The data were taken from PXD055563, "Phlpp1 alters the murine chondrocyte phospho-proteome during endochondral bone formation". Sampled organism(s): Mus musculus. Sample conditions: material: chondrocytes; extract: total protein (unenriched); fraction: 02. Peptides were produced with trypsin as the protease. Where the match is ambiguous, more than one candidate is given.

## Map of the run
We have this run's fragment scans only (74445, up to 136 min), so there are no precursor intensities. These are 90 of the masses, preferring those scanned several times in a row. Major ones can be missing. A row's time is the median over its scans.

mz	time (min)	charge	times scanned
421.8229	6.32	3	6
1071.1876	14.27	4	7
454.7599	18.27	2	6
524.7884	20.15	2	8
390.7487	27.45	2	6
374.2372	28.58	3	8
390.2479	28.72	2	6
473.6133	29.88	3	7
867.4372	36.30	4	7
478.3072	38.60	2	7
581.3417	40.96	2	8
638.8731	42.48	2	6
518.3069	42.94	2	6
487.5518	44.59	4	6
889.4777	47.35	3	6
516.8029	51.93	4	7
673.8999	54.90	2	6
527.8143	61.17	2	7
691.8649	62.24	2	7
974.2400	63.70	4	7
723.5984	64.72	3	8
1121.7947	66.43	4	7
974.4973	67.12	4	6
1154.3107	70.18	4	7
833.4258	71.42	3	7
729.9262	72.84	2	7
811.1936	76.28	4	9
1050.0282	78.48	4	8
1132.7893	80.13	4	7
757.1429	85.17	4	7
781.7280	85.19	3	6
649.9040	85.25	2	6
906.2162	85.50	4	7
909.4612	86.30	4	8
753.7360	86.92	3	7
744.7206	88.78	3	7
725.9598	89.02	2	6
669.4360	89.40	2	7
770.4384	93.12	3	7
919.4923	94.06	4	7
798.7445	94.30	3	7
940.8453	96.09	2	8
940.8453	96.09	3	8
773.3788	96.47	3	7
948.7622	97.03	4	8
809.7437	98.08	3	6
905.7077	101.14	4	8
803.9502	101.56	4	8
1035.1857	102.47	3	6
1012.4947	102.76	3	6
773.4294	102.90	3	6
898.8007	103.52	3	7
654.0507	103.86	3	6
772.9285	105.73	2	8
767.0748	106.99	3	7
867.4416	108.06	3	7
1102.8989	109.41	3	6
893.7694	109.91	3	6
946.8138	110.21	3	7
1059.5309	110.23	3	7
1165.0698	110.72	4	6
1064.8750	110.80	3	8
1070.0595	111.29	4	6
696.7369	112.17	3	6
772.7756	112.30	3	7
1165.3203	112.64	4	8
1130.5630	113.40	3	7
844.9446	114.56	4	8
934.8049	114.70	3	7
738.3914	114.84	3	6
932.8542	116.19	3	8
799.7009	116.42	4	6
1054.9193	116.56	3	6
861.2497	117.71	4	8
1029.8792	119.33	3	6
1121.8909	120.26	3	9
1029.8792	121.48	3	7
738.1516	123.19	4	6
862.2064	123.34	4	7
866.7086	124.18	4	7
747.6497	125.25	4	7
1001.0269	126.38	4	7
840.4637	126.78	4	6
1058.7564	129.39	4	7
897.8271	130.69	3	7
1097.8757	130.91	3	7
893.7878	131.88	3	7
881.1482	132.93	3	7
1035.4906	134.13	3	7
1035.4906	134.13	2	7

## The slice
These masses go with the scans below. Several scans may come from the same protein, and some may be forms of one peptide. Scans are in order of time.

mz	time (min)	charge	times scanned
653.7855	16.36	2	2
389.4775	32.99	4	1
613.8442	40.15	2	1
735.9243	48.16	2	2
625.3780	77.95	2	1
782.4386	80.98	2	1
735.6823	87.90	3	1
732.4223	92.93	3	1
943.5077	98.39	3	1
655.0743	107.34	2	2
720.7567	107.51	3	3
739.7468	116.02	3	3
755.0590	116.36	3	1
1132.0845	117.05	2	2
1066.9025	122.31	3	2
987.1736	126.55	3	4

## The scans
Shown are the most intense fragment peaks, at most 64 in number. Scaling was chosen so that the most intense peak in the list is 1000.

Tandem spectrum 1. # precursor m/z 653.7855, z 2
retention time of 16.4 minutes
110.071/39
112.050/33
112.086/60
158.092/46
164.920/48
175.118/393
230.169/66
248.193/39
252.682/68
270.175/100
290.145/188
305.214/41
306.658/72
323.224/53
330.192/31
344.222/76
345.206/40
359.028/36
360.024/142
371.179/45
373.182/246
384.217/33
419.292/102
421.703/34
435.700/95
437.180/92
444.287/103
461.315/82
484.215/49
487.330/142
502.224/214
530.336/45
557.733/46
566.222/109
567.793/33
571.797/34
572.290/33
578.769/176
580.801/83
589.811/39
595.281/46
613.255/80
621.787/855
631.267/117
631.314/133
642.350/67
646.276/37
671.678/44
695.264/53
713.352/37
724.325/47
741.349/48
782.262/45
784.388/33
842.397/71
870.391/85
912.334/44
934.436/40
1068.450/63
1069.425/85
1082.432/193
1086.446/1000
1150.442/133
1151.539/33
Assignment: (tmtpro)-RC(triox)EEM(ox)DR, high, 90%
Source protein: V-type proton ATPase 116 kDa subunit a 1 (Atp6v0a1, Q9Z1G4)
Explained peaks:
  175.118 y1
  290.145 y2
  437.180 y3
  566.222 y4
  695.264 y5
  461.315 b1
  741.349 b3
  870.391 b4
  435.700 b4++
  158.092 y1-NH3
  373.182 y3-CH4SO
  502.224 y4-CH4SO
  631.267 y5-CH4SO
  782.262 y6-CH4SO
  595.281 b2-NH3
  724.325 b3-NH3
  1068.450 b6-CH4SO
  713.352 a3
  842.397 a4
  621.787 precursor-CH4SO++
  112.086 imm(R-NH3)
  305.214 whole tag

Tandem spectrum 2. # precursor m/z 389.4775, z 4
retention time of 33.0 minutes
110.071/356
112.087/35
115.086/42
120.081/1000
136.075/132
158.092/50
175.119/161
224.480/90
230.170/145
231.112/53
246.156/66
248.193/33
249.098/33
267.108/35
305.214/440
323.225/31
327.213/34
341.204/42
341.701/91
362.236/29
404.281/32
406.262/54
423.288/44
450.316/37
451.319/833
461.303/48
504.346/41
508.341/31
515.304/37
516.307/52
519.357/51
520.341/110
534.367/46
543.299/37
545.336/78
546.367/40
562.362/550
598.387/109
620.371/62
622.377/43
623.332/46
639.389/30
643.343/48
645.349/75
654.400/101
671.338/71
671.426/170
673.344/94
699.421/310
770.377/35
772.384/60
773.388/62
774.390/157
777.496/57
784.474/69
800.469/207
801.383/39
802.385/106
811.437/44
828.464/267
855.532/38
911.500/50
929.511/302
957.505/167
Assignment: (tmtpro)-TRHEEFK(tmtpro), very high, 99%
Source protein: Nucleobindin-2 (Nucb2, P81117)
Explained peaks:
  451.319 y1
  598.387 y2
  406.262 b1
  562.362 b2
  699.421 b3
  828.464 b4
  957.505 b5
  545.336 b2-NH3
  341.701 b3-NH3++
  811.437 b4-NH3
  534.367 a2
  671.426 a3
  800.469 a4
  929.511 a5
  249.098 internal-HE-H2O
  267.108 internal-HE
  110.071 imm(H)
  112.087 imm(R-NH3)
  120.081 imm(F)
  305.214 whole tag

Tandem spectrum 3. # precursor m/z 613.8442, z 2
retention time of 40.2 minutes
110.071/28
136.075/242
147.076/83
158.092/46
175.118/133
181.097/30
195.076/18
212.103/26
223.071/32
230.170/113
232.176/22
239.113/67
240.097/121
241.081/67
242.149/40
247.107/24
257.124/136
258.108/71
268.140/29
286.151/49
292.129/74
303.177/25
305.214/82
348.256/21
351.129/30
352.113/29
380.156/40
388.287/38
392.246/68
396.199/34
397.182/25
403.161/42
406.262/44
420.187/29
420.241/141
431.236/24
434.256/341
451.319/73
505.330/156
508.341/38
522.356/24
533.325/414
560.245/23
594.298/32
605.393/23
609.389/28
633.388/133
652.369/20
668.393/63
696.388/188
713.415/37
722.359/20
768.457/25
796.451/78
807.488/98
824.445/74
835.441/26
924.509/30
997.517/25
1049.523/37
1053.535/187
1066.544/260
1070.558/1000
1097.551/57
Assignment: (tmtpro)-SLQYQQR, very high, 99%
Source protein: Speckle targeted PIP5K1A-regulated poly(A) polymerase (Tut1, Q8R3F9)
Explained peaks:
  175.118 y1
  303.177 y2
  431.236 y3
  594.298 y4
  722.359 y5
  835.441 y6
  392.246 b1
  505.330 b2
  633.388 b3
  796.451 b4
  924.509 b5
  158.092 y1-NH3
  286.151 y2-NH3
  605.393 a3
  768.457 a4
  136.075 imm(Y)
  305.214 whole tag

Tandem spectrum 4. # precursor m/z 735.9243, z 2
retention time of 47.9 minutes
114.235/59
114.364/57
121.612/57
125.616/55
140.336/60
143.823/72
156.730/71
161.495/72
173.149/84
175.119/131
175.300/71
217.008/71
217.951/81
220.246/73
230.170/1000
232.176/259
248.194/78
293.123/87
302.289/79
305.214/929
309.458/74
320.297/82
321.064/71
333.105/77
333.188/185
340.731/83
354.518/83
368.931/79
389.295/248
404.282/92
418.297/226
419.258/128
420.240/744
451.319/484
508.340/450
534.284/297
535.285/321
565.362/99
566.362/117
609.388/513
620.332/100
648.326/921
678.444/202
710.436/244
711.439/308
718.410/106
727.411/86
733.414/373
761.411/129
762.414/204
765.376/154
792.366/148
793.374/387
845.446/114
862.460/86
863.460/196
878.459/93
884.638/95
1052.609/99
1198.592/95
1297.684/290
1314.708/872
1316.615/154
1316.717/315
Assignment: (tmtpro)-DNNITTGK(tmtpro), low, 60%; (tmtpro)-DNNLTTGK(tmtpro), low, 40%
These differ only by I and L, which have the same mass.
Source protein: CTP synthase 1 (Ctps1, P70698) (or a close relative)
Explained peaks, assuming the first:
  451.319 y1
  508.340 y2
  609.388 y3
  710.436 y4
  420.240 b1
  534.284 b2
  648.326 b3
  761.411 b4
  862.460 b5
  620.332 a3
  733.414 a4
  727.411 precursor-NH3++
  305.214 whole tag

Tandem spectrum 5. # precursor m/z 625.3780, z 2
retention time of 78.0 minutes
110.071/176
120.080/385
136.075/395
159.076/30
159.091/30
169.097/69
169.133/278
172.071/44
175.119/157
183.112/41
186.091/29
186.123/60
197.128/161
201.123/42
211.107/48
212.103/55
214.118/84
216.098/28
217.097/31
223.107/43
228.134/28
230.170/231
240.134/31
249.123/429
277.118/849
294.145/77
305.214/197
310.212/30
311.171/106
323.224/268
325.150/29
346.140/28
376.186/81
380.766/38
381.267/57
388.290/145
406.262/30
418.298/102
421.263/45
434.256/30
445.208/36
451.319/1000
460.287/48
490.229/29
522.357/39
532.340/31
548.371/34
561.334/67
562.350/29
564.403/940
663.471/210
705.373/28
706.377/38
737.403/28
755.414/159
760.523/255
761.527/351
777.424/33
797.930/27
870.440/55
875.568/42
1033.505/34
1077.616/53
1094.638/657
Assignment: FEVNPVLK(tmtpro), very high, 99%
Source protein: CTP synthase 1 (Ctps1, P70698)
Explained peaks:
  451.319 y1
  564.403 y2
  663.471 y3
  760.523 y4
  380.766 y4++
  277.118 b2
  376.186 b3
  490.229 b4
  249.123 a2
  169.133 internal-PV-CO
  186.123 internal-VN-CO
  197.128 internal-PV
  212.103 internal-NP
  214.118 internal-VN
  310.212 internal-PVL
  311.171 internal-VNP
  120.080 imm(F)
  305.214 whole tag

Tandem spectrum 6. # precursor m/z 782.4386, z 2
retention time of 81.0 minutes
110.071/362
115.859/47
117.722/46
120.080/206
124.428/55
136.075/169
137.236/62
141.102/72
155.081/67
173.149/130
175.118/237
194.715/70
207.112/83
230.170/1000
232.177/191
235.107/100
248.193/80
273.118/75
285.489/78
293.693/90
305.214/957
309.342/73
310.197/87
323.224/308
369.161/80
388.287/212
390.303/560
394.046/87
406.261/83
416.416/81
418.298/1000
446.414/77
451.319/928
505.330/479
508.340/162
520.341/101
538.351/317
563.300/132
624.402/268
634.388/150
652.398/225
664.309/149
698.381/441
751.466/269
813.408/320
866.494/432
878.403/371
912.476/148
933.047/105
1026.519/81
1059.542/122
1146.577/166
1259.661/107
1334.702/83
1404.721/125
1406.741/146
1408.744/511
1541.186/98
Assignment: (tmtpro)-ISFVDC(cam)SK(tmtpro), very high, 99%
Source protein: Cystathionine gamma-lyase (Cth, Q8VCN5)
Explained peaks:
  451.319 y1
  538.351 y2
  698.381 y3
  813.408 y4
  912.476 y5
  1059.542 y6
  1146.577 y7
  418.298 b1
  505.330 b2
  652.398 b3
  751.466 b4
  866.494 b5
  1026.519 b6
  520.341 y2-H2O
  634.388 b3-H2O
  390.303 a1
  624.402 a3
  207.112 internal-SF-CO
  235.107 internal-SF
  120.080 imm(F)
  305.214 whole tag

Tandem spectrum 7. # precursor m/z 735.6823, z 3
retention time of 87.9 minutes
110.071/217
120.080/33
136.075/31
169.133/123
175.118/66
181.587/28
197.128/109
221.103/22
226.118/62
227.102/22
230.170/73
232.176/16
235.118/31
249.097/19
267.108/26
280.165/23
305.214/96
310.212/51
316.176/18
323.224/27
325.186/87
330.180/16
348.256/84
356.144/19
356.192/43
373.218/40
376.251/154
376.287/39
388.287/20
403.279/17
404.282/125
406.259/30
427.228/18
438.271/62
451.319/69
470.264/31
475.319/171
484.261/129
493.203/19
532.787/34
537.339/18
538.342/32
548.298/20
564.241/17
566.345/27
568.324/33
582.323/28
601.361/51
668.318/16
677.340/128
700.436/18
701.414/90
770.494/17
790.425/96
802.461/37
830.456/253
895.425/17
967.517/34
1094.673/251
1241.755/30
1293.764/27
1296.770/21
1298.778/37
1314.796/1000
Assignment: (tmtpro)-AGDEIIC(cam)MDEVYGGTNR via the M+1 peak, moderate, 75%
Source protein: Cystathionine gamma-lyase (Cth, Q8VCN5), if the peptide is right
Explained peaks:
  175.118 y1
  895.425 y8
  376.251 b1
  548.298 b3
  677.340 b4
  790.425 b5
  348.256 a1
  136.075 imm(Y)
  305.214 whole tag

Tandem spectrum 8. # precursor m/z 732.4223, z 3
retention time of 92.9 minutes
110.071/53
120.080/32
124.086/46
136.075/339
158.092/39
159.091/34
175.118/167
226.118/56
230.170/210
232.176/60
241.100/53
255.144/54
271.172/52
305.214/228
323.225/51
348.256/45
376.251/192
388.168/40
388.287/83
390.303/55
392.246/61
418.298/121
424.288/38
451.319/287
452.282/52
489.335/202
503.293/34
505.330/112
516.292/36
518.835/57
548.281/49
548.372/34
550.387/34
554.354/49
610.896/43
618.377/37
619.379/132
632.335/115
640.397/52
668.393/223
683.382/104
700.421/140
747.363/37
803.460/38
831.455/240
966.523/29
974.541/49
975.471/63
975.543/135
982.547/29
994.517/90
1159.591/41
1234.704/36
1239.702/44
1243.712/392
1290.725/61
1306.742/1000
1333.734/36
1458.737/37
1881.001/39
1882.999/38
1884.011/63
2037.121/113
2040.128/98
Assignment: (tmtpro)-K(tmtpro)GLEAIVEDEVTQR, high, 90%
Source protein: Glycerol-3-phosphate acyltransferase 3 (Gpat3, Q8C0N2)
Explained peaks:
  175.118 y1
  503.293 y4
  632.335 y5
  747.363 y6
  975.471 y8
  1159.591 y10
  1458.737 y13
  518.835 b4++
  554.354 b5++
  610.896 b6++
  158.092 y1-NH3
  305.214 whole tag

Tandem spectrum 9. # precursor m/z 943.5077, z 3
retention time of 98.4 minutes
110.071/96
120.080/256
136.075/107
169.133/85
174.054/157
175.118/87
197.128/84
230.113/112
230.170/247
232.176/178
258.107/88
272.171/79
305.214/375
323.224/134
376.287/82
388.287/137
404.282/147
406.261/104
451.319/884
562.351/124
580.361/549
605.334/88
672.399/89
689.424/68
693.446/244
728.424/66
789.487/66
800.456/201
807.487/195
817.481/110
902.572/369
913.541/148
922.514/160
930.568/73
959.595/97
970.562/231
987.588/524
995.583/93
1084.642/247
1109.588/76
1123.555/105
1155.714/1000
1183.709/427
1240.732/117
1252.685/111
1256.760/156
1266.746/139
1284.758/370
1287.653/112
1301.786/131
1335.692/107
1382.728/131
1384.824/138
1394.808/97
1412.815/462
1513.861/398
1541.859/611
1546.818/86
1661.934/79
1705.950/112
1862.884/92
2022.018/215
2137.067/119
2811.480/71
Assignment: (tmtpro)-VREQLGPVTQEFW(diox)DNLEK(tmtpro), high, 90%
Source protein: Apolipoprotein A-I (APOA1, P15497, Bos taurus), a common contaminant
Explained peaks:
  451.319 y1
  580.361 y2
  693.446 y3
  807.487 y4
  922.514 y5
  1287.653 y7
  404.282 b1
  689.424 b3
  817.481 b4
  930.568 b5
  987.588 b6
  1084.642 b7
  1183.709 b8
  1284.758 b9
  1412.815 b10
  1541.859 b11
  2022.018 b14
  562.351 y2-H2O
  1123.555 y6-NH3
  672.399 b3-NH3
  800.456 b4-NH3
  913.541 b5-NH3
  970.562 b6-NH3
  1266.746 b9-H2O
  1394.808 b10-H2O
  376.287 a1
  789.487 a4
  902.572 a5
  959.595 a6
  1155.714 a8
  1256.760 a9
  1384.824 a10
  1513.861 a11
  169.133 internal-PV-CO
  197.128 internal-PV
  230.113 internal-TQ
  258.107 internal-EQ
  120.080 imm(F)
  305.214 whole tag

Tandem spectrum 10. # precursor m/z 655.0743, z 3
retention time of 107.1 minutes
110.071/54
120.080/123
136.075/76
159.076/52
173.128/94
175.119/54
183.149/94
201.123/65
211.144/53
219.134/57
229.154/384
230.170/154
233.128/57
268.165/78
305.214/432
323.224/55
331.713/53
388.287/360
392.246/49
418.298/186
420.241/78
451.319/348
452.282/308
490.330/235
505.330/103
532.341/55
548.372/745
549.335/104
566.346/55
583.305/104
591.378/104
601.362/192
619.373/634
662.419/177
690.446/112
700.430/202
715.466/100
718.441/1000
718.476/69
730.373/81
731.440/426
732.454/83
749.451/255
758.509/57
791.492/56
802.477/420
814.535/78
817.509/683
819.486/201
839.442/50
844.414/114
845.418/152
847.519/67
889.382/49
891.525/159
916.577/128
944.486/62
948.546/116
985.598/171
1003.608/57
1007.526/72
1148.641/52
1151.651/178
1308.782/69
Assignment: (tmtpro)-LGGSVVVSLEGK(tmtpro)PL, very high, 99%
Source protein: Cofilin-2 (Cfl2, P45591)
Explained peaks:
  229.154 y2
  718.476 y4
  847.519 y5
  418.298 b1
  532.341 b3
  619.373 b4
  718.441 b5
  817.509 b6
  916.577 b7
  1003.608 b8
  211.144 y2-H2O
  601.362 b4-H2O
  700.430 b5-H2O
  985.598 b8-H2O
  591.378 a4
  690.446 a5
  732.454 internal-LEGK(tmtpro)
  305.214 whole tag

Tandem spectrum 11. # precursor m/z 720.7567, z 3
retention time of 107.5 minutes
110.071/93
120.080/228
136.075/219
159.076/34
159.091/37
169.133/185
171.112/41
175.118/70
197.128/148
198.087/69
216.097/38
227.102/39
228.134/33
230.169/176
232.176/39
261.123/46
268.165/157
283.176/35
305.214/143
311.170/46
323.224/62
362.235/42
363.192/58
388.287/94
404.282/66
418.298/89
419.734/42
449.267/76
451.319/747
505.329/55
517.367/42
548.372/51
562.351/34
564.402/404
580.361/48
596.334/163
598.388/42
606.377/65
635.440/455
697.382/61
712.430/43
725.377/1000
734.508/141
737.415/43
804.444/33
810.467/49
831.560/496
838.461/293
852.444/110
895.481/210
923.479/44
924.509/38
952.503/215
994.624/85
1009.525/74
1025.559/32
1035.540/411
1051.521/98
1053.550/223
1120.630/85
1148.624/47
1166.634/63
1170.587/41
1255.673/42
Assignment: (tmtpro)-GSFEIGGTIYPVAIK(tmtpro), very high, 99%
Source protein: Glycerol-3-phosphate acyltransferase 3 (Gpat3, Q8C0N2)
Explained peaks:
  451.319 y1
  564.402 y2
  635.440 y3
  734.508 y4
  831.560 y5
  994.624 y6
  362.235 b1
  449.267 b2
  596.334 b3
  725.377 b4
  838.461 b5
  895.481 b6
  952.503 b7
  1053.550 b8
  1166.634 b9
  1035.540 b8-H2O
  1148.624 b9-H2O
  697.382 a4
  810.467 a5
  924.509 a7
  1025.559 a8
  159.076 internal-GT
  169.133 internal-PV-CO
  171.112 internal-IG
  197.128 internal-PV
  198.087 internal-GGT-H2O
  216.097 internal-GGT
  228.134 internal-IGG
  261.123 internal-YP
  268.165 internal-PVA
  120.080 imm(F)
  136.075 imm(Y)
  305.214 whole tag

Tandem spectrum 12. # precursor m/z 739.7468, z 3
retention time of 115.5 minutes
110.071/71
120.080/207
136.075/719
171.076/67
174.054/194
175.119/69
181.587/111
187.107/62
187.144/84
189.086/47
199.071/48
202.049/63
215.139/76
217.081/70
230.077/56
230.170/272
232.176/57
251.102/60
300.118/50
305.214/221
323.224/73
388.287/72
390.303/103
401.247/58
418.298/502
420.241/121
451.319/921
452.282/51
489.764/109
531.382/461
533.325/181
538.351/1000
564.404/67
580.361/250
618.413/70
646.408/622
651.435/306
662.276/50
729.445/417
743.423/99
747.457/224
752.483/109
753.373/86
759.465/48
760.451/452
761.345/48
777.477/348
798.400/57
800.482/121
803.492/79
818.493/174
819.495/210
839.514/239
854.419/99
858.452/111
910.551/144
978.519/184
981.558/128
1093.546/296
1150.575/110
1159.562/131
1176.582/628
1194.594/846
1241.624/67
Assignment: (tmtpro)-LLDNW(diox)DTLASTLSK(tmtpro), high, 90%
Source protein: Apolipoprotein A-I (APOA1, P15497, Bos taurus), a common contaminant
Explained peaks:
  451.319 y1
  538.351 y2
  651.435 y3
  752.483 y4
  839.514 y5
  910.551 y6
  418.298 b1
  531.382 b2
  646.408 b3
  760.451 b4
  978.519 b5
  1093.546 b6
  1194.594 b7
  743.423 b4-NH3
  1176.582 b7-H2O
  390.303 a1
  618.413 a3
  171.076 internal-ST-H2O
  187.144 internal-TL-CO
  189.086 internal-ST
  199.071 internal-DT-H2O
  215.139 internal-TL
  217.081 internal-DT
  230.077 internal-DN
  305.214 whole tag

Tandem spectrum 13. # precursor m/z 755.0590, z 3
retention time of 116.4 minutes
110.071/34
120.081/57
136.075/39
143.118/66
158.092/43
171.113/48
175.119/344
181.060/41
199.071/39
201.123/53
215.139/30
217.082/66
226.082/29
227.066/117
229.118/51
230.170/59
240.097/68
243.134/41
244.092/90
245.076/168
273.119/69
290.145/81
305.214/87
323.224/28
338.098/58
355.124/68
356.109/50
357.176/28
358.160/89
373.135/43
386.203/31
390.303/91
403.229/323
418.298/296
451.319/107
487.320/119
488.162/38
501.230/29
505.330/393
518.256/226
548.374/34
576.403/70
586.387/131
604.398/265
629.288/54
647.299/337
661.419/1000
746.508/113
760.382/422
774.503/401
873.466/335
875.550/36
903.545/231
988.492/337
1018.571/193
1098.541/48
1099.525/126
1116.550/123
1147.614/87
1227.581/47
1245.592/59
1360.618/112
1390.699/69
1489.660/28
Assignment: (tmtpro)-LSVGLEDEQDLLEDLDR, very high, 99%
Source protein: Cystathionine gamma-lyase (Cth, Q8VCN5)
Explained peaks:
  175.119 y1
  290.145 y2
  403.229 y3
  518.256 y4
  647.299 y5
  760.382 y6
  873.466 y7
  988.492 y8
  1116.550 y9
  1245.592 y10
  1360.618 y11
  1489.660 y12
  418.298 b1
  505.330 b2
  604.398 b3
  661.419 b4
  774.503 b5
  903.545 b6
  1018.571 b7
  1147.614 b8
  1390.699 b10
  158.092 y1-NH3
  273.119 y2-NH3
  386.203 y3-NH3
  501.230 y4-NH3
  629.288 y5-H2O
  1098.541 y9-H2O
  1099.525 y9-NH3
  1227.581 y10-H2O
  487.320 b2-H2O
  586.387 b3-H2O
  390.303 a1
  576.403 a3
  746.508 a5
  875.550 a6
  143.118 internal-GL-CO
  171.113 internal-GL
  201.123 internal-DL-CO
  215.139 internal-LE-CO
  217.082 internal-ED-CO
  227.066 internal-ED-H2O
  229.118 internal-DL
  243.134 internal-LE
  244.092 internal-QD
  245.076 internal-ED
  355.124 internal-DEQ-H2O
  357.176 internal-QDL
  358.160 internal-LED
  373.135 internal-DEQ
  488.162 internal-DEQD
  305.214 whole tag

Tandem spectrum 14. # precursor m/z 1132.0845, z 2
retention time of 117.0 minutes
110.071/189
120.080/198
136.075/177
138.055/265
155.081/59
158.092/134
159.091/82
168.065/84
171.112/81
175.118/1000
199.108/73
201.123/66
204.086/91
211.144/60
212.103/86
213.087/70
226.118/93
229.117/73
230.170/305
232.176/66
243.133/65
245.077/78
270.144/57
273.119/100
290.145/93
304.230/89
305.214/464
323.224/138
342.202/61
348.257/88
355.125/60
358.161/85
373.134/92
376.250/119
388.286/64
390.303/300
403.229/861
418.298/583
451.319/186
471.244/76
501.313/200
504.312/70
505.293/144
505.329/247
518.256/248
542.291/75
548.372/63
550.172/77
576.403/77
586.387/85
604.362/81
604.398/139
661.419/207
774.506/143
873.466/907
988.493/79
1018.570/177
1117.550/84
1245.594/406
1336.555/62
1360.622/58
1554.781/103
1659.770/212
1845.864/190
Same neutral mass as scan 13, at another charge. Shared peaks include scan 13's y1, y2, y3, y4, y7, y8, y10 and y11.
Assignment: (tmtpro)-LSVGLEDEQDLLEDLDR, very high, 99%
Source protein: Cystathionine gamma-lyase (Cth, Q8VCN5)
Explained peaks:
  175.118 y1
  290.145 y2
  403.229 y3
  518.256 y4
  873.466 y7
  988.493 y8
  1245.594 y10
  1360.622 y11
  1659.770 y14
  1845.864 y16
  418.298 b1
  505.329 b2
  604.398 b3
  661.419 b4
  774.506 b5
  1018.570 b7
  158.092 y1-NH3
  273.119 y2-NH3
  586.387 b3-H2O
  390.303 a1
  576.403 a3
  171.112 internal-GL
  201.123 internal-DL-CO
  229.117 internal-DL
  243.133 internal-LE
  245.077 internal-ED
  342.202 internal-DLL
  355.125 internal-DEQ-H2O
  358.161 internal-LED
  373.134 internal-DEQ
  471.244 internal-DLLE
  305.214 whole tag

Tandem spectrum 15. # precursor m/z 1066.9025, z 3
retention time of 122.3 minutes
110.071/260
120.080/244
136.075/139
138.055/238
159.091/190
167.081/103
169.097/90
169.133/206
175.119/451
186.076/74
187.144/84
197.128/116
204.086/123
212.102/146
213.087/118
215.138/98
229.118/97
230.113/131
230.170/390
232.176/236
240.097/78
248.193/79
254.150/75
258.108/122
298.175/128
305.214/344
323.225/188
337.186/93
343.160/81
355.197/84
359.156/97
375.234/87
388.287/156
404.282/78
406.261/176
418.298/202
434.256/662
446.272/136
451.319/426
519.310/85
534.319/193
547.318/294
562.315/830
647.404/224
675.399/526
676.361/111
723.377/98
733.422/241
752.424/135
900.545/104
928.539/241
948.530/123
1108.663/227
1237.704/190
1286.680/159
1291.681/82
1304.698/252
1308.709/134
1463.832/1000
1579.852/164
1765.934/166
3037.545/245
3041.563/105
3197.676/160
Assignment: (tmtpro)-EQLGPVTQEFWDNLEK(tmtpro)ETASLR, very high, 99%
Source protein: Apolipoprotein A-I (APOA1, P15497, Bos taurus), a common contaminant
Explained peaks:
  175.119 y1
  375.234 y3
  446.272 y4
  547.318 y5
  676.361 y6
  1108.663 y7
  1237.704 y8
  1579.852 y11
  1765.934 y12
  434.256 b1
  562.315 b2
  675.399 b3
  928.539 b6
  1286.680 b9
  406.261 a1
  534.319 a2
  647.404 a3
  900.545 a6
  169.133 internal-PV-CO
  197.128 internal-PV
  212.102 internal-TQ-H2O
  230.113 internal-TQ
  240.097 internal-QE-H2O
  254.150 internal-GPV
  258.108 internal-QE
  298.175 internal-PVT
  343.160 internal-DNL
  355.197 internal-GPVT
  359.156 internal-TQE
  120.080 imm(F)
  159.091 imm(W)
  305.214 whole tag

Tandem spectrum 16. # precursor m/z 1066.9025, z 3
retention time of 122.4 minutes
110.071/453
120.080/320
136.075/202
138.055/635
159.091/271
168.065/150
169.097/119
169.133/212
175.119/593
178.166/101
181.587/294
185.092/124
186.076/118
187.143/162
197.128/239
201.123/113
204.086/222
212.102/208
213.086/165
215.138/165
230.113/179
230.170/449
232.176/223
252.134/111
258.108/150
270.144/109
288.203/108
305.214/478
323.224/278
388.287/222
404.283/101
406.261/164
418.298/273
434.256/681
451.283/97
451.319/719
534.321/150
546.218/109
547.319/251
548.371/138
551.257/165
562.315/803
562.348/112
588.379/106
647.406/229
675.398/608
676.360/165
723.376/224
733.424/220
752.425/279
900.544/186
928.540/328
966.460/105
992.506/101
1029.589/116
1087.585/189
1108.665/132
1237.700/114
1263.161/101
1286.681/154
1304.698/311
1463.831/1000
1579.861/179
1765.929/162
Same precursor as scan 15 and at about the same time. Recurring here: that scan's b9, y1, y5, y6, y7, y8, y11 and y12.
Assignment: (tmtpro)-EQLGPVTQEFWDNLEK(tmtpro)ETASLR, very high, 99%
Source protein: Apolipoprotein A-I (APOA1, P15497, Bos taurus), a common contaminant
Explained peaks:
  175.119 y1
  288.203 y2
  547.319 y5
  676.360 y6
  1108.665 y7
  1237.700 y8
  1579.861 y11
  1765.929 y12
  434.256 b1
  562.315 b2
  675.398 b3
  928.540 b6
  1029.589 b7
  1286.681 b9
  406.261 a1
  534.321 a2
  647.406 a3
  900.544 a6
  120.080 imm(F)
  159.091 imm(W)
  305.214 whole tag

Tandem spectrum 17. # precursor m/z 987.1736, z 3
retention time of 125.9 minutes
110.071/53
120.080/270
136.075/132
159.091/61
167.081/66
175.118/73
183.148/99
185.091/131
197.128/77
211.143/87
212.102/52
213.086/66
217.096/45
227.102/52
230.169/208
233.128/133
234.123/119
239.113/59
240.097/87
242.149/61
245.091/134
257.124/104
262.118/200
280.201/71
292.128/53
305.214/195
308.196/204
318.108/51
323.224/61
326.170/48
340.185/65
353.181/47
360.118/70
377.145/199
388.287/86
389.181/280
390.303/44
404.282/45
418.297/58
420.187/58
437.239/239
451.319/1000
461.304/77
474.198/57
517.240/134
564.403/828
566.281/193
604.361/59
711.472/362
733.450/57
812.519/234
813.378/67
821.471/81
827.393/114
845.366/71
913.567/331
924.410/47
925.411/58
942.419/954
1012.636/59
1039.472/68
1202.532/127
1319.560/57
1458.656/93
Assignment: NFDPPIEEFNDPYQQLVTTFIK(tmtpro), very high, 99%
Source protein: Prenylcysteine oxidase 1 (Pcyox1, Q9CQF9)
Explained peaks:
  451.319 y1
  564.403 y2
  711.472 y3
  812.519 y4
  913.567 y5
  1012.636 y6
  262.118 b2
  377.145 b3
  474.198 b4
  813.378 b7
  942.419 b8
  245.091 b2-NH3
  360.118 b3-NH3
  924.410 b8-H2O
  234.123 a2
  183.148 internal-PI-CO
  185.091 internal-DP-CO
  211.143 internal-PI
  213.086 internal-DP
  242.149 internal-QL
  257.124 internal-QQ
  292.128 internal-YQ
  308.196 internal-PPI
  340.185 internal-PIE
  389.181 internal-PYQ
  420.187 internal-YQQ
  437.239 internal-PPIE
  517.240 internal-PYQQ
  566.281 internal-PPIEE
  120.080 imm(F)
  136.075 imm(Y)
  305.214 whole tag

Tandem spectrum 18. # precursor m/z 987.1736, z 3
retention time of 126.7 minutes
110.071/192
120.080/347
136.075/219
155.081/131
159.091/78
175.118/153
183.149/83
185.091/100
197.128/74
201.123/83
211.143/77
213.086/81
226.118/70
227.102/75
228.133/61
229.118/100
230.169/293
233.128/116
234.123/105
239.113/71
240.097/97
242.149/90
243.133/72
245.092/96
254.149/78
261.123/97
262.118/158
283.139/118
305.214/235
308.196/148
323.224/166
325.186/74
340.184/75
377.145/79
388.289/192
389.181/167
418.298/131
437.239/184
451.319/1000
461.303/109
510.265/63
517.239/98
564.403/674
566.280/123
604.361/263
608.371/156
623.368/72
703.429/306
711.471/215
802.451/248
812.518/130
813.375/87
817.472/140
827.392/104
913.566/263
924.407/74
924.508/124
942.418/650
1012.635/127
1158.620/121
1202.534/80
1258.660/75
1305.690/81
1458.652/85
The same precursor as scan 17. The peaks in common include scan 17's b7, b8, y1, y2, y3, y4, y5 and y6.
Assignment: NFDPPIEEFNDPYQQLVTTFIK(tmtpro), high, 90%
Source protein: Prenylcysteine oxidase 1 (Pcyox1, Q9CQF9)
Explained peaks:
  451.319 y1
  564.403 y2
  711.471 y3
  812.518 y4
  913.566 y5
  1012.635 y6
  262.118 b2
  377.145 b3
  813.375 b7
  942.418 b8
  245.092 b2-NH3
  924.407 b8-H2O
  234.123 a2
  183.149 internal-PI-CO
  185.091 internal-DP-CO
  201.123 internal-VT
  211.143 internal-PI
  213.086 internal-DP
  233.128 internal-PY-CO
  242.149 internal-QL
  243.133 internal-IE
  261.123 internal-PY
  308.196 internal-PPI
  340.184 internal-PIE
  389.181 internal-PYQ
  437.239 internal-PPIE
  517.239 internal-PYQQ
  566.280 internal-PPIEE
  120.080 imm(F)
  136.075 imm(Y)
  305.214 whole tag

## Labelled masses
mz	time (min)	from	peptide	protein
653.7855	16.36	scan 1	(tmtpro)-RC(triox)EEM(ox)DR	Atp6v0a1
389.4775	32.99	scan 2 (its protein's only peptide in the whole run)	(tmtpro)-TRHEEFK(tmtpro)	Nucb2 (rests on one peptide)
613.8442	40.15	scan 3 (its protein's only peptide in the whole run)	(tmtpro)-SLQYQQR	Tut1 (rests on one peptide)
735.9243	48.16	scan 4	(tmtpro)-DNNITTGK(tmtpro) (I or L uncertain)	Ctps1 (or a close relative)
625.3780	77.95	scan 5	FEVNPVLK(tmtpro)	Ctps1
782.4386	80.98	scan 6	(tmtpro)-ISFVDC(cam)SK(tmtpro)	Cth
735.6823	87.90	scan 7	(tmtpro)-AGDEIIC(cam)MDEVYGGTNR via the M+1 peak (uncertain)	Cth, if the peptide is right
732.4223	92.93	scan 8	(tmtpro)-K(tmtpro)GLEAIVEDEVTQR	Gpat3
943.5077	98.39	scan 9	(tmtpro)-VREQLGPVTQEFW(diox)DNLEK(tmtpro)	APOA1 of Bos taurus, a contaminant
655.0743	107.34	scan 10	(tmtpro)-LGGSVVVSLEGK(tmtpro)PL	Cfl2
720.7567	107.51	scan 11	(tmtpro)-GSFEIGGTIYPVAIK(tmtpro)	Gpat3
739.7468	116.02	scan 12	(tmtpro)-LLDNW(diox)DTLASTLSK(tmtpro)	APOA1 of Bos taurus, a contaminant
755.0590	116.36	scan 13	(tmtpro)-LSVGLEDEQDLLEDLDR	Cth
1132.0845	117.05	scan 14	(tmtpro)-LSVGLEDEQDLLEDLDR	Cth
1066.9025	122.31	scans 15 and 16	(tmtpro)-EQLGPVTQEFWDNLEK(tmtpro)ETASLR	APOA1 of Bos taurus, a contaminant
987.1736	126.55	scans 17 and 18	NFDPPIEEFNDPYQQLVTTFIK(tmtpro)	Pcyox1

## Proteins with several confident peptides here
- Scans 4 and 5: 2 peptides of CTP synthase 1 (Ctps1, P70698). These scans cover residues 85-92 and 482-489 of its 591 residues. 1 of the peptides could also come from a close relative.
- Scans 6, 13 and 14: 2 peptides of Cystathionine gamma-lyase (Cth, Q8VCN5). These scans cover residues 131-138 and 375-391 of its 398 residues. Scan 7 may belong here too.
- Scans 8 and 11: 2 peptides of Glycerol-3-phosphate acyltransferase 3 (Gpat3, Q8C0N2). These scans cover residues 102-115 and 318-332 of its 438 residues.
- Scans 9, 12, 15 and 16: 3 peptides of Apolipoprotein A-I (APOA1, P15497, Bos taurus), a common contaminant. These scans cover residues 69-106 of its 265 residues.